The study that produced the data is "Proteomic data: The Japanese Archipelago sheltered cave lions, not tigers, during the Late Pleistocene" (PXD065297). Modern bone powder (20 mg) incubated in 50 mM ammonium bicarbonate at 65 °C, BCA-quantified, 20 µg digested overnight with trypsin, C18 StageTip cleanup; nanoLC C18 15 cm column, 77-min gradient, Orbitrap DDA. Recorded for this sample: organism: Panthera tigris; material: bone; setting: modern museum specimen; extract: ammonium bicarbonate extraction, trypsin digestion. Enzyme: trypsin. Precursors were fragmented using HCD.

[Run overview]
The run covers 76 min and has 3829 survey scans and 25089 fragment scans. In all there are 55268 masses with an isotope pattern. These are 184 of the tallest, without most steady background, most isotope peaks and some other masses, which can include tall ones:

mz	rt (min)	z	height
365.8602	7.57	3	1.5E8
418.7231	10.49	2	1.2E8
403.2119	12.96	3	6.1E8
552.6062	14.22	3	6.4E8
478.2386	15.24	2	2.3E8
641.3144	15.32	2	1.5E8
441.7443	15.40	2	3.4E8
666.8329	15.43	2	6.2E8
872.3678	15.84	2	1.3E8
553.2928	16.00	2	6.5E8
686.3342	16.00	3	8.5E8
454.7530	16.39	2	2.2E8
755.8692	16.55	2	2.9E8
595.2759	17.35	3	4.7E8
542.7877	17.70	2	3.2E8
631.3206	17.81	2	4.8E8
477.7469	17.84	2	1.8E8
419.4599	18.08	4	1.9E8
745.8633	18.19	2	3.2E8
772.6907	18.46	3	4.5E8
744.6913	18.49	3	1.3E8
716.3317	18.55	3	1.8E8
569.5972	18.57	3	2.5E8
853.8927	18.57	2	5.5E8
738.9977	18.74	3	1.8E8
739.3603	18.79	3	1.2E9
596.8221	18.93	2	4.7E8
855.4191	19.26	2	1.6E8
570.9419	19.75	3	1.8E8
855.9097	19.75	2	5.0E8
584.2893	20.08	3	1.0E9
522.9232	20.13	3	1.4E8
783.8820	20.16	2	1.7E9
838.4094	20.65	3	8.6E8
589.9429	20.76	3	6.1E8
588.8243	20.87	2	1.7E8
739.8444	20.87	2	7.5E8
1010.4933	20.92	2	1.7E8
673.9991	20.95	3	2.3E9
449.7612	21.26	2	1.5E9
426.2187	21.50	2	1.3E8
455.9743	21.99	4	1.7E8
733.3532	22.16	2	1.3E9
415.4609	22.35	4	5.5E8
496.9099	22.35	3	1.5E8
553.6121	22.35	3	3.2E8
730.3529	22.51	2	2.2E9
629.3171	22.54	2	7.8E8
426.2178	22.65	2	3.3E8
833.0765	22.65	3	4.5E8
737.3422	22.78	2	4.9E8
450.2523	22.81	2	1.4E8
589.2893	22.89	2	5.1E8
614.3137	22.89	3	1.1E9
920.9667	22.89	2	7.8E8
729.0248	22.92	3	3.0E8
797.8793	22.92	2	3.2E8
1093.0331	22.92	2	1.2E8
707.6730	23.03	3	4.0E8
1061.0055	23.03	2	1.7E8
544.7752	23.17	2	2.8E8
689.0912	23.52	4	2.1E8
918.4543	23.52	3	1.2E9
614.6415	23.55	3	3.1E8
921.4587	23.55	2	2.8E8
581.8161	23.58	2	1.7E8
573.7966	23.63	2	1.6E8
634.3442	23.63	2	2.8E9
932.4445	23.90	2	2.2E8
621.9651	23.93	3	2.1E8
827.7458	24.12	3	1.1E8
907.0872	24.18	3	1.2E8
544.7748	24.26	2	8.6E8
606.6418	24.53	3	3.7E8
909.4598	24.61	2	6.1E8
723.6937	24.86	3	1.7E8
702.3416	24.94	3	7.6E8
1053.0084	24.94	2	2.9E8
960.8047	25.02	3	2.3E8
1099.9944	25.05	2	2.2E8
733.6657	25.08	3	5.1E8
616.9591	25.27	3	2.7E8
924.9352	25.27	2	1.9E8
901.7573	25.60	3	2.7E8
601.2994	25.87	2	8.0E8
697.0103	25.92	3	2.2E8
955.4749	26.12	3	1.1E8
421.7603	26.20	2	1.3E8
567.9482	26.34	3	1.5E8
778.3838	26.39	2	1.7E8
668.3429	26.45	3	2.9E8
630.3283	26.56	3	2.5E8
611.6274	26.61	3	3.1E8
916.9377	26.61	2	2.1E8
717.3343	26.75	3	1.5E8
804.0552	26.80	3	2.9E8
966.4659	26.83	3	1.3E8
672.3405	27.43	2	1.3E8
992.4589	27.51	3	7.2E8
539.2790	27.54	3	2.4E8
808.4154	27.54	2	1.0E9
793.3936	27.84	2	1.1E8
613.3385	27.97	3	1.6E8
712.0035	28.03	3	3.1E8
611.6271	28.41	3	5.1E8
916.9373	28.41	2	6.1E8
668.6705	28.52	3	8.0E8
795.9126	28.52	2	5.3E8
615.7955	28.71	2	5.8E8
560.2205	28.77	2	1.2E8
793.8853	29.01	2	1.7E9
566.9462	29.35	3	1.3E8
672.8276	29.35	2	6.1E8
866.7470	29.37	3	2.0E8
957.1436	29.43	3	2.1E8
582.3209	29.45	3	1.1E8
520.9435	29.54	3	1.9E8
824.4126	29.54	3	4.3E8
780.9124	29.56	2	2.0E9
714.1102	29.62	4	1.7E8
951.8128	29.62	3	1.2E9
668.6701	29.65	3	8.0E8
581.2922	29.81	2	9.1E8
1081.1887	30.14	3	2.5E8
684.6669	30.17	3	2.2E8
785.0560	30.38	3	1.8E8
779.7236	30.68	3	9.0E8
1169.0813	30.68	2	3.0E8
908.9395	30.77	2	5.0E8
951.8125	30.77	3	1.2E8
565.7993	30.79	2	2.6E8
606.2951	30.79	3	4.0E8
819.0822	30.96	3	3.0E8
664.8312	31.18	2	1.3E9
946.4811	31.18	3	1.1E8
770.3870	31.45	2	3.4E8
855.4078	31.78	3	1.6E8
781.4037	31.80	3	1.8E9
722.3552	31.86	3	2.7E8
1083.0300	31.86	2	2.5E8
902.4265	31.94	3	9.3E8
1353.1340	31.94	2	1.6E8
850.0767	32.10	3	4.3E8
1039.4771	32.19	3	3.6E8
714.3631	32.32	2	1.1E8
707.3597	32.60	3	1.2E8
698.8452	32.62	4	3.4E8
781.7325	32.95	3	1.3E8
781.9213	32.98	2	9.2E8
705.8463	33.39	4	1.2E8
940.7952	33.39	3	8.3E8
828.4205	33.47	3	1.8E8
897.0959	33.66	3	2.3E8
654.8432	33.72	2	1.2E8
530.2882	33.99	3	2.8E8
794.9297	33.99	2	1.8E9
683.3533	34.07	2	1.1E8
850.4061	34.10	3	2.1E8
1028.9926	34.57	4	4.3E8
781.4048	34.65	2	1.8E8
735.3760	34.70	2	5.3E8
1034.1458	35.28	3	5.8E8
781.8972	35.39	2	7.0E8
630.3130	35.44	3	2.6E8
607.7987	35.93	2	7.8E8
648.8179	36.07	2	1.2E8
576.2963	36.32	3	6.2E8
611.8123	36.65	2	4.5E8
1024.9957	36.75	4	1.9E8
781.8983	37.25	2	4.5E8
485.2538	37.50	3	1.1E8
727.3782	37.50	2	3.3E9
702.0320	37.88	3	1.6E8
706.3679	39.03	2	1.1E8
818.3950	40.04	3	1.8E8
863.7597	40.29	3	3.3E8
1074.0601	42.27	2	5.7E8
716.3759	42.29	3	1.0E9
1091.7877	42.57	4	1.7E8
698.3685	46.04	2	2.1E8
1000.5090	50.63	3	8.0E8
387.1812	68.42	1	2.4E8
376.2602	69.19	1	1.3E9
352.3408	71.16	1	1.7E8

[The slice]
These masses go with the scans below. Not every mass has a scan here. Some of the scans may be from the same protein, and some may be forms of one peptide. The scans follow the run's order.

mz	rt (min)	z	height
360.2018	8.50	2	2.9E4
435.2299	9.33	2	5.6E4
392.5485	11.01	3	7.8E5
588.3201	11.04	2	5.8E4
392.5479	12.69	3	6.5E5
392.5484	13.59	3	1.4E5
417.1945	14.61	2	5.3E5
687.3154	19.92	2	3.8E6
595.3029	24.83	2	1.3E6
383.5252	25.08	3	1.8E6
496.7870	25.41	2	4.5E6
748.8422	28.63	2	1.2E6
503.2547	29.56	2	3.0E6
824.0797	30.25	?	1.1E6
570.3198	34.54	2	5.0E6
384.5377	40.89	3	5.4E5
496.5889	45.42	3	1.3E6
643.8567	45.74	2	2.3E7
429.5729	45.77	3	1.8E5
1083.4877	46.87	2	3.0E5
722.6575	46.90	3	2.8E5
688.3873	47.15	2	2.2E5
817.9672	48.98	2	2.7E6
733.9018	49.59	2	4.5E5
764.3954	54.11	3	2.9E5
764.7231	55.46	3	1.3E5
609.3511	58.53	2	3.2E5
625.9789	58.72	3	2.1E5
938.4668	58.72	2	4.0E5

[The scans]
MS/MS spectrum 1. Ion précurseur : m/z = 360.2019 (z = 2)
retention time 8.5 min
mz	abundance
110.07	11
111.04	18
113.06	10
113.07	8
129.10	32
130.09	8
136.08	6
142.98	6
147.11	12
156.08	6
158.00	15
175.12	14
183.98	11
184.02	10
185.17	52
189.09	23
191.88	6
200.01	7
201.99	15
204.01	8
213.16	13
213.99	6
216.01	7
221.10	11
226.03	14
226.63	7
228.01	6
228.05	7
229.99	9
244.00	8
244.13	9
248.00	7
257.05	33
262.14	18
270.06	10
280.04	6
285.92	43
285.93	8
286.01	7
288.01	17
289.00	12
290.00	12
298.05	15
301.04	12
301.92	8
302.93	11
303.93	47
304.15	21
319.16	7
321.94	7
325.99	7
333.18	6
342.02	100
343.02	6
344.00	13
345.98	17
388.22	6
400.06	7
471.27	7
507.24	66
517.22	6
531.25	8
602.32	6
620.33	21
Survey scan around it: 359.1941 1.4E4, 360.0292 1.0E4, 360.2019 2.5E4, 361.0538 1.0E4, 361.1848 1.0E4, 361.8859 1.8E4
Best candidate: VLSSADK
Confidence in the match: 98%
Other contenders: none
Explained peaks:
  147.11 y1
  262.14 y2
  333.18 y3
  507.24 y5
  620.33 y6
  213.16 b2
  129.10 y1-H2O
  130.09 y1-NH3
  244.13 y2-H2O
  602.32 y6-H2O
  185.17 a2

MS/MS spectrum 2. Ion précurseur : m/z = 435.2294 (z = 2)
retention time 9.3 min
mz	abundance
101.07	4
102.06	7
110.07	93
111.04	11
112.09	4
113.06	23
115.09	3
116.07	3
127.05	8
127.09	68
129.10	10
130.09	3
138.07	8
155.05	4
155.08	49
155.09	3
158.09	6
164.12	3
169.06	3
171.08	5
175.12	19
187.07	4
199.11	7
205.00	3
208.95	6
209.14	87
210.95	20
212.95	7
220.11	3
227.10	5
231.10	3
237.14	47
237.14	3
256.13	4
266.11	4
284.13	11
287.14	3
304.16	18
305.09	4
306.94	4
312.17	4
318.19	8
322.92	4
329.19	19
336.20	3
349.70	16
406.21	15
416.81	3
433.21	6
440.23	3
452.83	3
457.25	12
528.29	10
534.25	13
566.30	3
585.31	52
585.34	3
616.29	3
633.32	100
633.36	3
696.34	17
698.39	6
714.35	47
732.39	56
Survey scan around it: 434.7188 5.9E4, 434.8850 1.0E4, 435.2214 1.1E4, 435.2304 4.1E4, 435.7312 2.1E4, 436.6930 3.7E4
Best candidate: VHVTEER
Confidence in the match: 80%
Other contenders: HVVTEER (15%)
The peaks leave doubt about the order of one residue pair.
Explained peaks, assuming the first:
  175.12 y1
  304.16 y2
  433.21 y3
  534.25 y4
  633.32 y5
  237.14 b2
  336.20 b3
  566.30 b5
  158.09 y1-NH3
  287.14 y2-NH3
  616.29 y5-NH3
  318.19 b3-H2O
  209.14 a2
  231.10 int. TE
  102.06 immonium E
  110.07 immonium H
  112.09 immonium R-NH3

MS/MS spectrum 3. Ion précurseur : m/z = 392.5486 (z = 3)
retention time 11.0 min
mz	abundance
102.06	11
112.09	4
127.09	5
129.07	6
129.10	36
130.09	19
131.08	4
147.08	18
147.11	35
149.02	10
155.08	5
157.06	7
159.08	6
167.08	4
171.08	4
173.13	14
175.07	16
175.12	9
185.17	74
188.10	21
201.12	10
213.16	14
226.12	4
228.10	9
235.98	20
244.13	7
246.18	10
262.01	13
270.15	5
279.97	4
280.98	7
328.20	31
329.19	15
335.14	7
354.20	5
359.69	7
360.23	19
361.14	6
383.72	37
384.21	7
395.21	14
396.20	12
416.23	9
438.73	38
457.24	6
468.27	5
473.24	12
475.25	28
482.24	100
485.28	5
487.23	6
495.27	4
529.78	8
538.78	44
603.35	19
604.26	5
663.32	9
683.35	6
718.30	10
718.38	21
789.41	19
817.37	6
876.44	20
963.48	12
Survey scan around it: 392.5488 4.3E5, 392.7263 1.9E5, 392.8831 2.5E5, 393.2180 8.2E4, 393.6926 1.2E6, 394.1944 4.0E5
Against scan 1, this peptide measures about 456.23 Da heavier. The peaks in common include scan 1's b2 and y1. Shifted by that mass: scan 1's y2 to 718.38 (y6 here), y3 to 789.41 (y7 here), y5 to 963.48 (y9 here).
Best candidate: VLSSADKN[Deamidated]NVK
Confidence in the match: 95%
Other contenders: none
Explained peaks:
  147.11 y1
  246.18 y2
  360.23 y3
  475.25 y4
  603.35 y5
  718.38 y6
  359.69 y6(2+)
  789.41 y7
  395.21 y7(2+)
  876.44 y8
  438.73 y8(2+)
  963.48 y9
  482.24 y9(2+)
  538.78 y10(2+)
  213.16 b2
  129.10 y1-H2O
  130.09 y1-NH3
  457.24 y4-H2O
  473.24 y9-H2O(2+)
  529.78 y10-H2O(2+)
  185.17 a2
  131.08 int. SA-CO
  147.08 int. SS-CO
  157.06 int. SS-H2O
  159.08 int. SA
  173.13 int. LS-CO
  175.07 int. SS
  201.12 int. LS
  244.13 int. DK
  361.14 int. SSAD

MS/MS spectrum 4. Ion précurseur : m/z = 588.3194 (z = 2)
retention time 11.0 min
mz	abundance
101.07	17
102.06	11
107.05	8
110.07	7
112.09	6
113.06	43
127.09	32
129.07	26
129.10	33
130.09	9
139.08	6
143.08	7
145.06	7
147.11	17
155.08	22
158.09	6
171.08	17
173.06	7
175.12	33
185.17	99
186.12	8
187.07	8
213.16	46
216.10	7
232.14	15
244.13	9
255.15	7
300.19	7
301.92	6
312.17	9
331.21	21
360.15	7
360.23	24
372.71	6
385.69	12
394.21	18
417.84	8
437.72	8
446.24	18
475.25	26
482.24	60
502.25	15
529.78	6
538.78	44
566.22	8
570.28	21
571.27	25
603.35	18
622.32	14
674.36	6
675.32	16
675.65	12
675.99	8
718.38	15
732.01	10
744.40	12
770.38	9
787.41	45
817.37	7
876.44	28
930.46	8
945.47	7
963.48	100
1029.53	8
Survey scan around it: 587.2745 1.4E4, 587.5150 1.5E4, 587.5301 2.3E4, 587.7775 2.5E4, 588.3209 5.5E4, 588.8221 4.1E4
The same neutral mass as scan 3, at another charge and at about the same time. The peaks in common include scan 3's y3, y4, y5, y6, y8, y9, y9(2+) and y10(2+).
Best candidate: VLSSADKN[Deamidated]NVK
Confidence in the match: 98%
Other contenders: none
Explained peaks:
  147.11 y1
  360.23 y3
  475.25 y4
  603.35 y5
  718.38 y6
  876.44 y8
  963.48 y9
  482.24 y9(2+)
  538.78 y10(2+)
  213.16 b2
  300.19 b3
  930.46 b9
  1029.53 b10
  129.10 y1-H2O
  130.09 y1-NH3
  945.47 y9-H2O
  529.78 y10-H2O(2+)
  185.17 a2
  187.07 int. AD
  244.13 int. DK

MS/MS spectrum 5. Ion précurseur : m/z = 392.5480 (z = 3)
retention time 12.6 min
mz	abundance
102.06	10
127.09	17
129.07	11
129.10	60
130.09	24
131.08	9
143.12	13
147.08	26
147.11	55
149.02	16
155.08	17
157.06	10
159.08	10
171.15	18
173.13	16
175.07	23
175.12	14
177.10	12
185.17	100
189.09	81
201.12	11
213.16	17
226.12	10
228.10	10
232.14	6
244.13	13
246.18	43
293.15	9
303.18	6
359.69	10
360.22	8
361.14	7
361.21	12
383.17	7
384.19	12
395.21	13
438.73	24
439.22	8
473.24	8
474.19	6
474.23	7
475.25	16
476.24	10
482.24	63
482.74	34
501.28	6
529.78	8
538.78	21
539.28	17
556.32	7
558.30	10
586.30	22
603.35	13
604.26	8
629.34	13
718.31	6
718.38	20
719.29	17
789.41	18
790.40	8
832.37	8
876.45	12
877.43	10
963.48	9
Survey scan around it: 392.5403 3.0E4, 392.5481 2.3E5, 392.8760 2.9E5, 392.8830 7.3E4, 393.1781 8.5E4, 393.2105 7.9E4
The same precursor as scan 3, but 2 min later. A modification may sit on another residue here, which would move the fragments between the two sites. Recurring here: scan 3's y6(2+), y7, y7(2+), y8, y8(2+), y9, y9(2+) and y10(2+).
Best candidate: VLSSADKNN[Deamidated]VK
Confidence in the match: 80%
Other contenders: VLSSADKN[Deamidated]NVK (20%)
The site of the modification is ambiguous.
Explained peaks, assuming the first:
  147.11 y1
  246.18 y2
  361.21 y3
  475.25 y4
  603.35 y5
  718.38 y6
  359.69 y6(2+)
  789.41 y7
  395.21 y7(2+)
  876.45 y8
  438.73 y8(2+)
  963.48 y9
  482.24 y9(2+)
  538.78 y10(2+)
  213.16 b2
  129.10 y1-H2O
  130.09 y1-NH3
  473.24 y9-H2O(2+)
  529.78 y10-H2O(2+)
  185.17 a2
  131.08 int. SA-CO
  147.08 int. SS-CO
  157.06 int. SS-H2O
  159.08 int. SA
  173.13 int. LS-CO
  175.07 int. SS
  201.12 int. LS
  244.13 int. DK
  361.14 int. SSAD

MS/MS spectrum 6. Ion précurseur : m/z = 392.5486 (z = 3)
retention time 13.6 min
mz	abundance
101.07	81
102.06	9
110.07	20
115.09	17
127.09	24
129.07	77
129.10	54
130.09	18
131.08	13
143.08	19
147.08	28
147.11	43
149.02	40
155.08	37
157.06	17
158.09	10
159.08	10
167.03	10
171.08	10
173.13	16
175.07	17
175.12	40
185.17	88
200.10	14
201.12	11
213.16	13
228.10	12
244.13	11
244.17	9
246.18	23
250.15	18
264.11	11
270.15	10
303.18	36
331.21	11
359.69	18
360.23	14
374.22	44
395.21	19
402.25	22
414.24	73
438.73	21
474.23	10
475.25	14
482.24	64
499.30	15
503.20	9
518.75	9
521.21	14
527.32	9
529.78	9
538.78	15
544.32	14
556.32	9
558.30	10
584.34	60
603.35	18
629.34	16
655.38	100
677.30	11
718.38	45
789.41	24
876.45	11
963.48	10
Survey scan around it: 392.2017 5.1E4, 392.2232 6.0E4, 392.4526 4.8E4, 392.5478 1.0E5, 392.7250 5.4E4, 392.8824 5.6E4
The same precursor as scan 3, but 3 min later. The peaks in common include that scan's y6(2+), y7, y7(2+), y8, y8(2+), y9, y9(2+) and y10(2+).
Best candidate: VLSSADKN[Deamidated]NVK
Confidence in the match: 90%
Other contenders: VLSSADKNN[Deamidated]VK (10%)
The site of the modification is ambiguous.
Explained peaks, assuming the first:
  147.11 y1
  246.18 y2
  360.23 y3
  475.25 y4
  603.35 y5
  718.38 y6
  359.69 y6(2+)
  789.41 y7
  395.21 y7(2+)
  876.45 y8
  438.73 y8(2+)
  963.48 y9
  482.24 y9(2+)
  538.78 y10(2+)
  213.16 b2
  129.10 y1-H2O
  130.09 y1-NH3
  529.78 y10-H2O(2+)
  185.17 a2

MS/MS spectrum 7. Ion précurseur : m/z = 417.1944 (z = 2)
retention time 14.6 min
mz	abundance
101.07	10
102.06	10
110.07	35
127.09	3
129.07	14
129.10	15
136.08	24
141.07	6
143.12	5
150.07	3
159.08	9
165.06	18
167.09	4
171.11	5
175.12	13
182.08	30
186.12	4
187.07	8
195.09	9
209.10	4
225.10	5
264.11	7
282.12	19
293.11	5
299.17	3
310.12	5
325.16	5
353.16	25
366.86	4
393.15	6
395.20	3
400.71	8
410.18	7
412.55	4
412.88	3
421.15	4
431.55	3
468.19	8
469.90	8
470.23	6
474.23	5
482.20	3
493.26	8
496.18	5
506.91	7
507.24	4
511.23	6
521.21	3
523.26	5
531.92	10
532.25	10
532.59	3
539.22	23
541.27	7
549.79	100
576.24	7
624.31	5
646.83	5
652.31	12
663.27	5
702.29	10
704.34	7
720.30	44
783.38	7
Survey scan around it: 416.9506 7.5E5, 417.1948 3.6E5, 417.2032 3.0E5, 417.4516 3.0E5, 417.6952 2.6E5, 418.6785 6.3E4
Best candidate: IGSHAGEY
Confidence in the match: 99%
Other contenders: none
Explained peaks:
  182.08 y1
  576.24 y5
  663.27 y6
  720.30 y7
  171.11 b2
  395.20 b4
  523.26 b6
  652.31 b7
  293.11 y2-H2O
  702.29 y7-H2O
  143.12 a2
  624.31 a7
  264.11 int. GSH-H2O
  282.12 int. GSH
  353.16 int. GSHA
  102.06 immonium E
  110.07 immonium H
  136.08 immonium Y

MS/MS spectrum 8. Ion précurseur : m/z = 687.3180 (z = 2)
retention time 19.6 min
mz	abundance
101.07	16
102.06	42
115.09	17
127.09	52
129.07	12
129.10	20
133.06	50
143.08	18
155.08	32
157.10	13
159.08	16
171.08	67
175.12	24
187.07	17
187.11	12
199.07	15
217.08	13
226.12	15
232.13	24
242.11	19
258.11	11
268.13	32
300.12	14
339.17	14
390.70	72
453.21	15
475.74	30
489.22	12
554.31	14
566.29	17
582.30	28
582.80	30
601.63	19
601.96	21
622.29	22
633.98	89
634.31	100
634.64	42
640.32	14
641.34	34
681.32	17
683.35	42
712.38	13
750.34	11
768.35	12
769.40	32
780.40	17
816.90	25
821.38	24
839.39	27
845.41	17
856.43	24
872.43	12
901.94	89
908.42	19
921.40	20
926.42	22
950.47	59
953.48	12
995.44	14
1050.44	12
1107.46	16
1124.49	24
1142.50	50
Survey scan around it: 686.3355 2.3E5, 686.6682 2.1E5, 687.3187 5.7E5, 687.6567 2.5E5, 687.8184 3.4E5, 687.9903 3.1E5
Best candidate: VSHELDSASSEVN
Confidence in the match: 99%
Other contenders: none
Explained peaks:
  133.06 y1
  232.13 y2
  187.11 b2
  453.21 b4
  566.29 b5
  681.32 b6
  768.35 b7
  839.39 b8
  926.42 b9
  1142.50 b11
  750.34 b7-H2O
  821.38 b8-H2O
  908.42 b9-H2O
  995.44 b10-H2O
  1124.49 b11-H2O
  102.06 immonium E

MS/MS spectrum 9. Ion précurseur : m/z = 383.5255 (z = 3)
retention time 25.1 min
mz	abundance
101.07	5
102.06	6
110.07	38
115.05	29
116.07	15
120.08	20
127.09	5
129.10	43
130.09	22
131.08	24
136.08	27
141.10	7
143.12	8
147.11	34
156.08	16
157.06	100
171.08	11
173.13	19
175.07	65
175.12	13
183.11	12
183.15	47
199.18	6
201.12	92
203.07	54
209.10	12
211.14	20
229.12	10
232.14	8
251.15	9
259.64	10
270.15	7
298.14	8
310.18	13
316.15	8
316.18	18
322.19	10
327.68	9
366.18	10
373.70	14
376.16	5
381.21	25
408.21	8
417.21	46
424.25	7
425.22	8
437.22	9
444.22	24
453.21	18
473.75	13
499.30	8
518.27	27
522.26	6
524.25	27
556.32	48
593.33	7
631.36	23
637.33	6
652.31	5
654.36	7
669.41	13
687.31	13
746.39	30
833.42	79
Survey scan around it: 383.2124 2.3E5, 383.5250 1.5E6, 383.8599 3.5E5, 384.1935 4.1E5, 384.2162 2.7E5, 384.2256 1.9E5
Best candidate: SDLSDLHAYK
Confidence in the match: 99%
Other contenders: none
Explained peaks:
  147.11 y1
  310.18 y2
  381.21 y3
  518.27 y4
  259.64 y4(2+)
  631.36 y5
  316.18 y5(2+)
  746.39 y6
  373.70 y6(2+)
  833.42 y7
  417.21 y7(2+)
  473.75 y8(2+)
  203.07 b2
  316.15 b3
  129.10 y1-H2O
  130.09 y1-NH3
  408.21 y7-H2O(2+)
  522.26 y9-H2O(2+)
  298.14 b3-H2O
  175.07 a2
  173.13 int. LS-CO
  183.11 int. LS-H2O
  201.12 int. LS
  209.10 int. HA
  229.12 int. DL
  251.15 int. LH
  322.19 int. LHA
  366.18 int. DLH
  437.22 int. DLHA
  453.21 int. SDLH
  110.07 immonium H
  136.08 immonium Y

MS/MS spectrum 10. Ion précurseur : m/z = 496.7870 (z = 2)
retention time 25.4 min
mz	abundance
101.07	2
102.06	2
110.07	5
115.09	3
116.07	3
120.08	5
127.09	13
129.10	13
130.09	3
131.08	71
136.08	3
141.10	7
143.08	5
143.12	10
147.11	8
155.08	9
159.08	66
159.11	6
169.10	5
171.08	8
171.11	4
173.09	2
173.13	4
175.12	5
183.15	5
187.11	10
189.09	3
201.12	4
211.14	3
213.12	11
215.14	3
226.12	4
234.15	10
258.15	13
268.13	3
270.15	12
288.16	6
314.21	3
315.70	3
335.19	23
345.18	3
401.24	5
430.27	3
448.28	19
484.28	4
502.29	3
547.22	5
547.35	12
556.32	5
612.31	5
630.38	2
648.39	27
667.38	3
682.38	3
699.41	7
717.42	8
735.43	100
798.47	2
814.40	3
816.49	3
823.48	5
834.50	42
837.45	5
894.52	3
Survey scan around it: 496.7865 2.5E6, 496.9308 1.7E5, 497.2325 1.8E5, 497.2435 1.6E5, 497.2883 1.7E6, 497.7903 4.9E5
Best candidate: SAVSTVLTSK
Confidence in the match: 99%
Other contenders: none
Explained peaks:
  147.11 y1
  234.15 y2
  335.19 y3
  448.28 y4
  547.35 y5
  648.39 y6
  735.43 y7
  834.50 y8
  159.08 b2
  258.15 b3
  345.18 b4
  129.10 y1-H2O
  130.09 y1-NH3
  430.27 y4-H2O
  630.38 y6-H2O
  315.70 y6-H2O(2+)
  717.42 y7-H2O
  816.49 y8-H2O
  131.08 a2
  143.12 int. AV-CO
  159.11 int. VS-CO
  169.10 int. VS-H2O
  171.08 int. ST-H2O
  171.11 int. AV
  173.13 int. TV-CO
  187.11 int. VS
  189.09 int. ST
  201.12 int. TV
  215.14 int. LT
  270.15 int. VST-H2O
  288.16 int. VST
  314.21 int. TVL
  401.24 int. STVL

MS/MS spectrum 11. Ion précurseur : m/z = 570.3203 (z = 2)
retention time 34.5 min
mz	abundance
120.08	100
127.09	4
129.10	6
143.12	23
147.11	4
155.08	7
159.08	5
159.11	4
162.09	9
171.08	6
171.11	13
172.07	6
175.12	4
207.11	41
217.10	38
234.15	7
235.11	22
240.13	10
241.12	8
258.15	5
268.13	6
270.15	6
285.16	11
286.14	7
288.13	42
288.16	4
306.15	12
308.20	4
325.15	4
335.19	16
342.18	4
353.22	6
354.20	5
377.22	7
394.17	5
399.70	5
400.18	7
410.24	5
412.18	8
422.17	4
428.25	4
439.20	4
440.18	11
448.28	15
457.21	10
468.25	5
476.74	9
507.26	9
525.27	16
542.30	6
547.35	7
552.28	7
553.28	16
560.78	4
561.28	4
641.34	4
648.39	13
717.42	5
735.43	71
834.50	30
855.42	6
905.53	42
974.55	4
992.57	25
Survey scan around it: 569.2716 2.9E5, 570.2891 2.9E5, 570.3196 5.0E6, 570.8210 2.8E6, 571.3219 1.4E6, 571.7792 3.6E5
Against scan 10, this peptide measures about 147.07 Da heavier. Recurring here: that scan's y1, y2, y3, y4, y5, y6, y7 and y8. Moved by the same mass: that scan's b2 to 306.15 (b3 here).
Best candidate: FSAVSTVLTSK
Confidence in the match: 99%
Other contenders: none
Explained peaks:
  147.11 y1
  234.15 y2
  335.19 y3
  448.28 y4
  547.35 y5
  648.39 y6
  735.43 y7
  834.50 y8
  905.53 y9
  992.57 y10
  235.11 b2
  306.15 b3
  129.10 y1-H2O
  717.42 y7-H2O
  974.55 y10-H2O
  217.10 b2-H2O
  288.13 b3-H2O
  207.11 a2
  143.12 int. AV-CO
  159.08 int. SA
  171.11 int. AV
  240.13 int. SAV-H2O
  258.15 int. SAV
  270.15 int. VST-H2O
  288.16 int. VST
  120.08 immonium F

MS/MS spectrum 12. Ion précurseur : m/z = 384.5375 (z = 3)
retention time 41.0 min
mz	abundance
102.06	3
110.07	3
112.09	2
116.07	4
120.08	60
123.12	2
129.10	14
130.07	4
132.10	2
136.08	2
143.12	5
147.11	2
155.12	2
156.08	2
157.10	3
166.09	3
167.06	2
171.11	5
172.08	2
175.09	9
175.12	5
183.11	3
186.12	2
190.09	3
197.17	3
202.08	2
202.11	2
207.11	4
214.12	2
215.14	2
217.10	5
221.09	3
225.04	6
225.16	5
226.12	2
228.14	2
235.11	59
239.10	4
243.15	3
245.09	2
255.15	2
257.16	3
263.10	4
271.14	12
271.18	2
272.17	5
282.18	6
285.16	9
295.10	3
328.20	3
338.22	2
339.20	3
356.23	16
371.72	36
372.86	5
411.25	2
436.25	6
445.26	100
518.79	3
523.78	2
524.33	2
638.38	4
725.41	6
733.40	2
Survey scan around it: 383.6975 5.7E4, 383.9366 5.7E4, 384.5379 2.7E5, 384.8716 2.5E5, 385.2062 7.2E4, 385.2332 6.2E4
Best candidate: DFFSNLRPR
Confidence in the match: 99%
Other contenders: none
Explained peaks:
  175.12 y1
  272.17 y2
  271.18 y4(2+)
  328.20 y5(2+)
  371.72 y6(2+)
  445.26 y7(2+)
  518.79 y8(2+)
  263.10 b2
  255.15 y2-NH3
  411.25 y3-NH3
  524.33 y4-NH3
  638.38 y5-NH3
  725.41 y6-NH3
  436.25 y7-H2O(2+)
  245.09 b2-H2O
  235.11 a2
  202.08 int. SN
  228.14 int. NL
  112.09 immonium R-NH3
  120.08 immonium F

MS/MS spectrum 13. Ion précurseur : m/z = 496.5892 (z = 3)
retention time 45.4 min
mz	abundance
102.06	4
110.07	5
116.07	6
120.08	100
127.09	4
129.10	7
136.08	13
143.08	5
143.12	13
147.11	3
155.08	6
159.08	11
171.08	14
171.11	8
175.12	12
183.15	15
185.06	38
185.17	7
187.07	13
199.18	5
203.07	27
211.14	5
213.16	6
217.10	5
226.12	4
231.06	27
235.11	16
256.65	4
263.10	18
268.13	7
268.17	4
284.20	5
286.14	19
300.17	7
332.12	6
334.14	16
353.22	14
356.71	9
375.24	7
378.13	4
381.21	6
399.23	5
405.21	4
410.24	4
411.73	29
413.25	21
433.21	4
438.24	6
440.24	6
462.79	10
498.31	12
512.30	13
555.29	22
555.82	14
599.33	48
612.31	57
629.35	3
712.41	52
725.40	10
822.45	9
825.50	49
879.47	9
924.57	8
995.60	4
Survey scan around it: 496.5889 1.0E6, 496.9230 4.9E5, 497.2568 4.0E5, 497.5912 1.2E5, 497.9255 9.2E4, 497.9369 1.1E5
Best candidate: DDFN[Deamidated]AVLLSHTVR
Confidence in the match: 99%
Other contenders: none
Explained peaks:
  175.12 y1
  375.24 y3
  512.30 y4
  256.65 y4(2+)
  599.33 y5
  300.17 y5(2+)
  712.41 y6
  356.71 y6(2+)
  825.50 y7
  413.25 y7(2+)
  924.57 y8
  462.79 y8(2+)
  995.60 y9
  498.31 y9(2+)
  555.82 y10(2+)
  629.35 y11(2+)
  231.06 b2
  378.13 b3
  203.07 a2
  143.12 int. AV-CO
  159.08 int. N[Deamidated]A-CO
  171.11 int. AV
  185.17 int. VL-CO
  187.07 int. N[Deamidated]A
  213.16 int. VL
  235.11 int. DF-CO
  263.10 int. DF
  284.20 int. AVL
  286.14 int. N[Deamidated]AV
  334.14 int. FN[Deamidated]A
  399.23 int. N[Deamidated]AVL
  433.21 int. FN[Deamidated]AV
  110.07 immonium H
  120.08 immonium F

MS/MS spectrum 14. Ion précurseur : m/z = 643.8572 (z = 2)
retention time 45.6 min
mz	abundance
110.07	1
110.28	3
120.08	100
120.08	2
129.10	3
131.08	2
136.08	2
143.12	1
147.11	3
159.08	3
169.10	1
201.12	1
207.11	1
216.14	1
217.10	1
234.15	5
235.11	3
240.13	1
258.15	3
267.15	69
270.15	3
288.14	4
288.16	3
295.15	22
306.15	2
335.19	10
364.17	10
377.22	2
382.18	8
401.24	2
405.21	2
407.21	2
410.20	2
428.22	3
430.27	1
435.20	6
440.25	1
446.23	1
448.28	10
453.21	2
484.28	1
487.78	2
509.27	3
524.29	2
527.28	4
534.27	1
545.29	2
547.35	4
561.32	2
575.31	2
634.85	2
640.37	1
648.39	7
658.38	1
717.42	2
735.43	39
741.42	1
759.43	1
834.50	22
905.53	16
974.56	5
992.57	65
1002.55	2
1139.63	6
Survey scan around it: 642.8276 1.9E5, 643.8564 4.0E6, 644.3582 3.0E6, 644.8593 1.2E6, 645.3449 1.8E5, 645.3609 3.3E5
Against scan 11, the neutral mass is about 147.07 Da heavier. Shared peaks include scan 11's y3, y4, y5, y6, y7, y8, y9 and y10. Shifted by that mass: that scan's b2 to 382.18 (b3 here), b3 to 453.21 (b4 here).
Best candidate: FFSAVSTVLTSK
Confidence in the match: 99%
Other contenders: none
Explained peaks:
  147.11 y1
  234.15 y2
  335.19 y3
  448.28 y4
  547.35 y5
  648.39 y6
  735.43 y7
  834.50 y8
  905.53 y9
  992.57 y10
  1139.63 y11
  295.15 b2
  382.18 b3
  453.21 b4
  129.10 y1-H2O
  216.14 y2-H2O
  430.27 y4-H2O
  717.42 y7-H2O
  974.56 y10-H2O
  487.78 y10-H2O(2+)
  561.32 y11-H2O(2+)
  364.17 b3-H2O
  435.20 b4-H2O
  534.27 b5-H2O
  267.15 a2
  634.85 p-H2O(2+)
  131.08 int. SA-CO
  159.08 int. SA
  201.12 int. TV
  207.11 int. FS-CO
  217.10 int. FS-H2O
  235.11 int. FS
  240.13 int. SAV-H2O
  258.15 int. SAV
  270.15 int. VST-H2O
  288.14 int. FSA-H2O
  288.16 int. VST
  306.15 int. FSA
  401.24 int. STVL
  405.21 int. FSAV
  120.08 immonium F

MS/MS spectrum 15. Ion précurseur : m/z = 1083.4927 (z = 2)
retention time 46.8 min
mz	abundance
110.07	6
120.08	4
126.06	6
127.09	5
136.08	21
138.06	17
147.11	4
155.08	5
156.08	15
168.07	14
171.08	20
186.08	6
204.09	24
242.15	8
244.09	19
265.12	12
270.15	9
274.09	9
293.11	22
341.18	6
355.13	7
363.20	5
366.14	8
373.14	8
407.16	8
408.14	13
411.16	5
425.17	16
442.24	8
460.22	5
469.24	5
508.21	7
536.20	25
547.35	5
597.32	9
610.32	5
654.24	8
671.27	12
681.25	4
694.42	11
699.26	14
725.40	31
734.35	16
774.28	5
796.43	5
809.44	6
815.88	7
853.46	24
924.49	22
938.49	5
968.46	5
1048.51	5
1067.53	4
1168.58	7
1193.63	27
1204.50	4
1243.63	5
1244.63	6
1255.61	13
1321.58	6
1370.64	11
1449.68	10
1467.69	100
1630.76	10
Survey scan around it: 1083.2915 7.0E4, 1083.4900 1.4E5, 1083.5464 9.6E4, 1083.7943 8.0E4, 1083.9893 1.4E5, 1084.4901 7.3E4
Best candidate: YEDQYPDSTEEDFTSLVK
Confidence in the match: 90%
Other contenders: none
Explained peaks:
  147.11 y1
  547.35 y5
  694.42 y6
  809.44 y7
  938.49 y8
  1067.53 y9
  1168.58 y10
  1255.61 y11
  1370.64 y12
  1467.69 y13
  734.35 y13(2+)
  1630.76 y14
  815.88 y14(2+)
  293.11 b2
  408.14 b3
  536.20 b4
  699.26 b5
  1449.68 y13-H2O
  681.25 b5-H2O
  265.12 a2
  508.21 a4
  671.27 a5
  244.09 int. DQ
  355.13 int. EDQ-H2O
  373.14 int. EDQ
  407.16 int. DQY
  120.08 immonium F
  136.08 immonium Y

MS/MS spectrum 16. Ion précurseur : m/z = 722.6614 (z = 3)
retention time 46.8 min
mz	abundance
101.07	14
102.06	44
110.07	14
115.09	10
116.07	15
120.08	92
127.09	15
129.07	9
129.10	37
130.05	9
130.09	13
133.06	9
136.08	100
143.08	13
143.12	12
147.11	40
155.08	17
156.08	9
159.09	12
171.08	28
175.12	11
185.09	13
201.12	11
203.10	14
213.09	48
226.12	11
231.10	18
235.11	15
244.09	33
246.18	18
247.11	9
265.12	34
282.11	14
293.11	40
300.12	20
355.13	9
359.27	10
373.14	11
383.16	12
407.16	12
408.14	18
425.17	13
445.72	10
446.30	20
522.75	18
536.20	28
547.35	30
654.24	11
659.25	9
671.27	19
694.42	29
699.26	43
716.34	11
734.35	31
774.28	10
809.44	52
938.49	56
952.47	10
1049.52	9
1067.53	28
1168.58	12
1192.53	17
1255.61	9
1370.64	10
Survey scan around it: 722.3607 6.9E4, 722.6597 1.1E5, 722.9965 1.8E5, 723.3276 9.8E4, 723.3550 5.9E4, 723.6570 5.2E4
Same neutral mass as scan 15, at another charge and at about the same time. Shared peaks include scan 15's y6, y7, y8, y9, y10, y11, y12 and y13(2+).
Best candidate: YEDQYPDSTEEDFTSLVK
Confidence in the match: 90%
Other contenders: none
Explained peaks:
  147.11 y1
  246.18 y2
  359.27 y3
  446.30 y4
  547.35 y5
  694.42 y6
  809.44 y7
  938.49 y8
  1067.53 y9
  1168.58 y10
  1255.61 y11
  1370.64 y12
  734.35 y13(2+)
  293.11 b2
  408.14 b3
  536.20 b4
  699.26 b5
  129.10 y1-H2O
  130.09 y1-NH3
  1049.52 y9-H2O
  265.12 a2
  671.27 a5
  185.09 int. PD-CO
  201.12 int. SL
  203.10 int. TE-CO
  213.09 int. PD
  231.10 int. TE
  244.09 int. DQ
  282.11 int. PDS-H2O
  300.12 int. PDS
  355.13 int. EDQ-H2O
  373.14 int. EDQ
  407.16 int. DQY
  659.25 int. PDSTEE
  101.07 immonium Q
  102.06 immonium E
  120.08 immonium F
  136.08 immonium Y

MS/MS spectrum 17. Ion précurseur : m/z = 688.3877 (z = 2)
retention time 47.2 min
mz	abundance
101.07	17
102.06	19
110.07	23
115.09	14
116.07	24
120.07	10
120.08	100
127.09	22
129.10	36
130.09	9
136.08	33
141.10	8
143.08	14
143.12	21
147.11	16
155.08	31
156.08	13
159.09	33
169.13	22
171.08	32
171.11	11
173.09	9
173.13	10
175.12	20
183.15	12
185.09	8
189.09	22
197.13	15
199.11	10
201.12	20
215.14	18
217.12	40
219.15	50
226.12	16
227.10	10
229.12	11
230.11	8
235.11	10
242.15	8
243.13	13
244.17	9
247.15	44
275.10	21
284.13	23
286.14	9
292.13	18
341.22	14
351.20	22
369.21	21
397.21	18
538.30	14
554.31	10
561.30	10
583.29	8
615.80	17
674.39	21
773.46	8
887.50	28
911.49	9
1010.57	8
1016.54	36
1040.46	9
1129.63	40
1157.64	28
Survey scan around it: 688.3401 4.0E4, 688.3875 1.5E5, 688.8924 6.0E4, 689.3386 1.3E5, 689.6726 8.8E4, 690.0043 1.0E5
Best candidate: VFLENVIRDAVT
Confidence in the match: 99%
Other contenders: none
Explained peaks:
  120.07 y1
  561.30 y5
  674.39 y6
  773.46 y7
  887.50 y8
  1016.54 y9
  1129.63 y10
  247.15 b2
  1157.64 b10
  102.06 y1-H2O
  201.12 y2-H2O
  219.15 a2
  286.14 int. DAV
  120.08 immonium F

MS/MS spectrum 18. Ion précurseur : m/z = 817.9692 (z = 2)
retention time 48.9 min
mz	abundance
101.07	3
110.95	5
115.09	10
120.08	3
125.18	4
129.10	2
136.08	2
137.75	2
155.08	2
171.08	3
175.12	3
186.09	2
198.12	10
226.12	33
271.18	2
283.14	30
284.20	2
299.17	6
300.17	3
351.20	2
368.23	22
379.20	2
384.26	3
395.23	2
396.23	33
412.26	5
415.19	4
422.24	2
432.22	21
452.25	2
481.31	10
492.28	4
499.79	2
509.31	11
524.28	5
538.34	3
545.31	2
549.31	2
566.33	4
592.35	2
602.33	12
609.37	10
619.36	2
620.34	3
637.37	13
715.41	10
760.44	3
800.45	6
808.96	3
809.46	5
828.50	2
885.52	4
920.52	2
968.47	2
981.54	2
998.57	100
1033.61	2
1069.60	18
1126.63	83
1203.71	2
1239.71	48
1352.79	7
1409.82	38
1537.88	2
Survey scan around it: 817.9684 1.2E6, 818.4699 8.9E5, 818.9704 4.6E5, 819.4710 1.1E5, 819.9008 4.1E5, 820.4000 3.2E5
Best candidate: not identified

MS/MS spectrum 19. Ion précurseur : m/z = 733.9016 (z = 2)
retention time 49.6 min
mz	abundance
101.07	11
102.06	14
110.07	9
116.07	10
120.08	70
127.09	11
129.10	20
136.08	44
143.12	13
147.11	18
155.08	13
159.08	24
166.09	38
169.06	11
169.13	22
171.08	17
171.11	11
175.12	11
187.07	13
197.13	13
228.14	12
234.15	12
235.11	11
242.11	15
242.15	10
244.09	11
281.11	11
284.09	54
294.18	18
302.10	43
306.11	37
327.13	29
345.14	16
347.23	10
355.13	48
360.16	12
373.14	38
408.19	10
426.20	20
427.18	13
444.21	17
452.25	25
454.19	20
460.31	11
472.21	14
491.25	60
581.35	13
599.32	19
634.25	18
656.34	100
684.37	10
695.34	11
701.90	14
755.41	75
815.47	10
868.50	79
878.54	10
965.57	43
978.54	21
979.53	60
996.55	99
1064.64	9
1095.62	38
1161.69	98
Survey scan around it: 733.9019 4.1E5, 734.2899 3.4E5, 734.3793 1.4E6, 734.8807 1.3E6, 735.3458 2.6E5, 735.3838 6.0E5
Best candidate: TGM[Oxidation]PVSAFTVILSK
Confidence in the match: 99%
Other contenders: none
Explained peaks:
  147.11 y1
  234.15 y2
  347.23 y3
  460.31 y4
  878.54 y8
  965.57 y9
  1064.64 y10
  1161.69 y11
  581.35 y11(2+)
  159.08 b2
  306.11 b3
  129.10 y1-H2O
  242.11 b3-CH4SO
  701.90 p-CH4SO(2+)
  120.08 immonium F

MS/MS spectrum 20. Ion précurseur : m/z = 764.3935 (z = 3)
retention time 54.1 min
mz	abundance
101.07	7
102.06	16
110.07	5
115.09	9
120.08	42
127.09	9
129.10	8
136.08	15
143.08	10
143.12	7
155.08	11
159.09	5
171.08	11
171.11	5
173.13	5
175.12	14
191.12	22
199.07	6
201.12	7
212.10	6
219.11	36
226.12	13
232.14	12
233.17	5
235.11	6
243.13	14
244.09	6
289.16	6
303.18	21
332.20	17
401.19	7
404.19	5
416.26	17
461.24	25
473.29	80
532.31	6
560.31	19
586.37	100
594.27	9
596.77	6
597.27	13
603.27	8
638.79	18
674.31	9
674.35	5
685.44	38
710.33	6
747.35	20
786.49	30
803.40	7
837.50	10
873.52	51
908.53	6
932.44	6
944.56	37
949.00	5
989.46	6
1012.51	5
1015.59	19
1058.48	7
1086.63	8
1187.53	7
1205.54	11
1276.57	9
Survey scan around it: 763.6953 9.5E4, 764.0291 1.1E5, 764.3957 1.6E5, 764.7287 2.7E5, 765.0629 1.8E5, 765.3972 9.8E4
Best candidate: AFLEVNEEGSEAAASTVIGIAGR
Confidence in the match: 99%
Other contenders: none
Explained peaks:
  175.12 y1
  232.14 y2
  303.18 y3
  416.26 y4
  473.29 y5
  586.37 y6
  685.44 y7
  786.49 y8
  873.52 y9
  944.56 y10
  1015.59 y11
  1086.63 y12
  219.11 b2
  332.20 b3
  461.24 b4
  560.31 b5
  674.35 b6
  803.40 b7
  932.44 b8
  989.46 b9
  1205.54 b11
  1276.57 b12
  1058.48 b10-H2O
  1187.53 b11-H2O
  191.12 a2
  532.31 a5
  115.09 int. AA-CO
  143.08 int. AA
  143.12 int. IG-CO
  171.11 int. IG
  173.13 int. TV-CO
  201.12 int. TV
  243.13 int. LE
  244.09 int. NE
  102.06 immonium E
  120.08 immonium F

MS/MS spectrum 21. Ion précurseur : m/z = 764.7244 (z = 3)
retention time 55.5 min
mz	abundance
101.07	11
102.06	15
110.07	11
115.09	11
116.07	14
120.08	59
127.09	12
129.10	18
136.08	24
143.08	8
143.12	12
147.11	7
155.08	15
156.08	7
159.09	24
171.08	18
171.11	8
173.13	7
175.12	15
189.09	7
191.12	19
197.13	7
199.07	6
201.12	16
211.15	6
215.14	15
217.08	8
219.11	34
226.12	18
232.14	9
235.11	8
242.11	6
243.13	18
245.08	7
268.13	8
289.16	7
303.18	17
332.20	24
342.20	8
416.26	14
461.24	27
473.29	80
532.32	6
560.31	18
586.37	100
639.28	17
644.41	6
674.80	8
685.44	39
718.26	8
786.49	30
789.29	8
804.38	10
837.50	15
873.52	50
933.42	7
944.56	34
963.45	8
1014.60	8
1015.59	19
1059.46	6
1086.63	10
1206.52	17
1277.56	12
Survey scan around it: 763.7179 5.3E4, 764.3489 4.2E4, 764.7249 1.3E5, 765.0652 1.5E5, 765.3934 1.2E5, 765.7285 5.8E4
Against scan 20, this peptide measures about 0.99 Da heavier. Recurring here: scan 20's y5, y6, y7, y8, y9, y10, y11 and y12. Shifted by that mass: scan 20's b7 to 804.38, b8 to 933.42, b11 to 1206.52, b12 to 1277.56.
Best candidate: AFLEVN[Deamidated]EEGSEAAASTVIGIAGR
Confidence in the match: 95%
Other contenders: none
Explained peaks:
  175.12 y1
  232.14 y2
  303.18 y3
  416.26 y4
  473.29 y5
  586.37 y6
  685.44 y7
  786.49 y8
  873.52 y9
  944.56 y10
  1015.59 y11
  1086.63 y12
  219.11 b2
  332.20 b3
  461.24 b4
  560.31 b5
  804.38 b7
  933.42 b8
  1206.52 b11
  1277.56 b12
  1059.46 b10-H2O
  191.12 a2
  532.32 a5
  115.09 int. AA-CO
  143.08 int. AA
  143.12 int. IG-CO
  171.08 int. ST-H2O
  171.11 int. IG
  173.13 int. TV-CO
  189.09 int. ST
  199.07 int. SE-H2O
  201.12 int. TV
  215.14 int. LE-CO
  217.08 int. SE
  243.13 int. LE
  245.08 int. N[Deamidated]E
  342.20 int. LEV
  102.06 immonium E
  120.08 immonium F

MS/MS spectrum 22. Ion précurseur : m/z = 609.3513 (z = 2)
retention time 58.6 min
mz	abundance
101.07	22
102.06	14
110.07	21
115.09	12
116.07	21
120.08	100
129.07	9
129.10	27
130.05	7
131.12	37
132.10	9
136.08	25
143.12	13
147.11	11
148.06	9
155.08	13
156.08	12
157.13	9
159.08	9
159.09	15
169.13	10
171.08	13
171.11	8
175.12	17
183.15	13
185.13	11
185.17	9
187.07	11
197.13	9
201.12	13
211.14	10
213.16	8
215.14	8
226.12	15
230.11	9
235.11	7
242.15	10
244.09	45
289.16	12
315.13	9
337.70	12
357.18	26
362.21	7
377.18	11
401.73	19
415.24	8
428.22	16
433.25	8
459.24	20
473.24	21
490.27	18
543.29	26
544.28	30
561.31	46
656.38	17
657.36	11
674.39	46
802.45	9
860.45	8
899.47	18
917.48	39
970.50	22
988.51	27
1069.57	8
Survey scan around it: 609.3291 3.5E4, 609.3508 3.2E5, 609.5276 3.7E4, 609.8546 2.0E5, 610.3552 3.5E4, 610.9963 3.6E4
Best candidate: QTFLALQNAVL
Confidence in the match: 99%
Other contenders: none
Explained peaks:
  132.10 y1
  230.11 b2
  377.18 b3
  490.27 b4
  561.31 b5
  674.39 b6
  802.45 b7
  213.16 y2-H2O
  473.24 b4-NH3
  543.29 b5-H2O
  544.28 b5-NH3
  656.38 b6-H2O
  657.36 b6-NH3
  899.47 b8-NH3
  970.50 b9-NH3
  1069.57 b10-NH3
  101.07 a1
  362.21 int. TFL
  433.25 int. TFLA
  120.08 immonium F

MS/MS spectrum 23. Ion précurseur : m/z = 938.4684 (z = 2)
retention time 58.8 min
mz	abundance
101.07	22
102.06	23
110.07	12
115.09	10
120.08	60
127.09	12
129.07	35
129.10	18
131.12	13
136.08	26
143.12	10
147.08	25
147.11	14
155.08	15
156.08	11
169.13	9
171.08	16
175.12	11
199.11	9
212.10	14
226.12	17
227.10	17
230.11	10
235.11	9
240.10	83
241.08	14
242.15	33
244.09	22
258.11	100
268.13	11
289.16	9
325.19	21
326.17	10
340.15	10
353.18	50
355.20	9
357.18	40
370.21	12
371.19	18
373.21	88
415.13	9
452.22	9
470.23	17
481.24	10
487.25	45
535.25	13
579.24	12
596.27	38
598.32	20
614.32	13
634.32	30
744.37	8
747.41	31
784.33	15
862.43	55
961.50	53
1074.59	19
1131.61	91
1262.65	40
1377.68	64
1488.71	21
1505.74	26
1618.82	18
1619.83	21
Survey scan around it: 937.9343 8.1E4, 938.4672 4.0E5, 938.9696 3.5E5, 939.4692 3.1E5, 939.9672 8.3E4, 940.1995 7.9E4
Best candidate: EQLQDMGLVDLFNPEK
Confidence in the match: 99%
Other contenders: none
Explained peaks:
  147.11 y1
  373.21 y3
  487.25 y4
  634.32 y5
  747.41 y6
  862.43 y7
  961.50 y8
  1074.59 y9
  1131.61 y10
  1262.65 y11
  1377.68 y12
  1505.74 y13
  1618.82 y14
  258.11 b2
  371.19 b3
  129.10 y1-H2O
  355.20 y3-H2O
  470.23 y4-NH3
  1488.71 y13-NH3
  744.37 y13-H2O(2+)
  240.10 b2-H2O
  241.08 b2-NH3
  353.18 b3-H2O
  481.24 b4-H2O
  596.27 b5-H2O
  784.33 b7-H2O
  102.06 a1
  230.11 a2
  199.11 int. PE-CO
  212.10 int. NP
  227.10 int. PE
  242.15 int. QL
  244.09 int. QD
  357.18 int. LQD
  370.21 int. QLQ
  101.07 immonium Q
  120.08 immonium F
  1619.83 y14 iso1

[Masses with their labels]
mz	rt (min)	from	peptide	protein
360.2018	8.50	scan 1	VLSSADK	HBA (or a close relative)
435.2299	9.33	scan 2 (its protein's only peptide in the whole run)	VHVTEER (uncertain)	E2F7, if the peptide is right (rests on one peptide)
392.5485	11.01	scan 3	VLSSADKN[Deamidated]NVK	HBA (or a close relative)
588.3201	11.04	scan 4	VLSSADKN[Deamidated]NVK	HBA (or a close relative)
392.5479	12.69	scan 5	VLSSADKNN[Deamidated]VK (site uncertain)	HBA (or a close relative)
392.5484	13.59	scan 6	VLSSADKN[Deamidated]NVK (site uncertain)	HBA (or a close relative)
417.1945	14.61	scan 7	IGSHAGEY	HBA (or a close relative)
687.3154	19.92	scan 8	VSHELDSASSEVN	SPP1
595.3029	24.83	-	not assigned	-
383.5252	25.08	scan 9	SDLSDLHAYK	HBA (or a close relative)
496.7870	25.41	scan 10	SAVSTVLTSK	HBA (or a close relative)
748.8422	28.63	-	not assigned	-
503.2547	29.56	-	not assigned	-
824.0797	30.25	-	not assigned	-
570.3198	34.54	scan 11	FSAVSTVLTSK	HBA (or a close relative)
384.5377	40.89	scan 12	DFFSNLRPR	CAMP
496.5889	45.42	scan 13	DDFN[Deamidated]AVLLSHTVR	SPP1
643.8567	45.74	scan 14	FFSAVSTVLTSK	HBA (or a close relative)
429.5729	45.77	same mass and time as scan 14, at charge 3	FFSAVSTVLTSK	HBA (or a close relative)
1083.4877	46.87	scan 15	YEDQYPDSTEEDFTSLVK	SPP1
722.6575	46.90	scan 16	YEDQYPDSTEEDFTSLVK	SPP1
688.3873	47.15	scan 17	VFLENVIRDAVT	Uncharacterized protein LOC109252670 (A0A9W2VS52)
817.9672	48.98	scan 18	not assigned	-
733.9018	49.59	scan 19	TGM[Oxidation]PVSAFTVILSK	COL10A1
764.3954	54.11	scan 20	AFLEVNEEGSEAAASTVIGIAGR	SERPINC1
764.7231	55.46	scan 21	AFLEVN[Deamidated]EEGSEAAASTVIGIAGR	SERPINC1
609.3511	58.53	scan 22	QTFLALQNAVL	SPP1
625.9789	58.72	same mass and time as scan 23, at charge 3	EQLQDMGLVDLFNPEK	SERPINC1
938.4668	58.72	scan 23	EQLQDMGLVDLFNPEK	SERPINC1

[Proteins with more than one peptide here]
- Scans 1, 3, 4, 5, 6, 7, 9, 10, 11 and 14: 7 peptides of Hemoglobin subunit alpha (HBA, P18975, Panthera leo). These scans cover residues 2-12, 18-25, 82-91 and 129-140 of its 142 residues.
- Scans 8, 13, 15, 16 and 22: 4 peptides of Secreted phosphoprotein 1 (SPP1, A0A8C8WTJ2, Panthera leo). These scans cover residues 52-62, 162-179, 185-197 and 288-300 of its 300 residues.
- Scans 20, 21 and 23: 2 peptides of Antithrombin-III (SERPINC1, A0A8C8XN58, Panthera leo). These scans cover residues 365-380 and 403-425 of its 464 residues.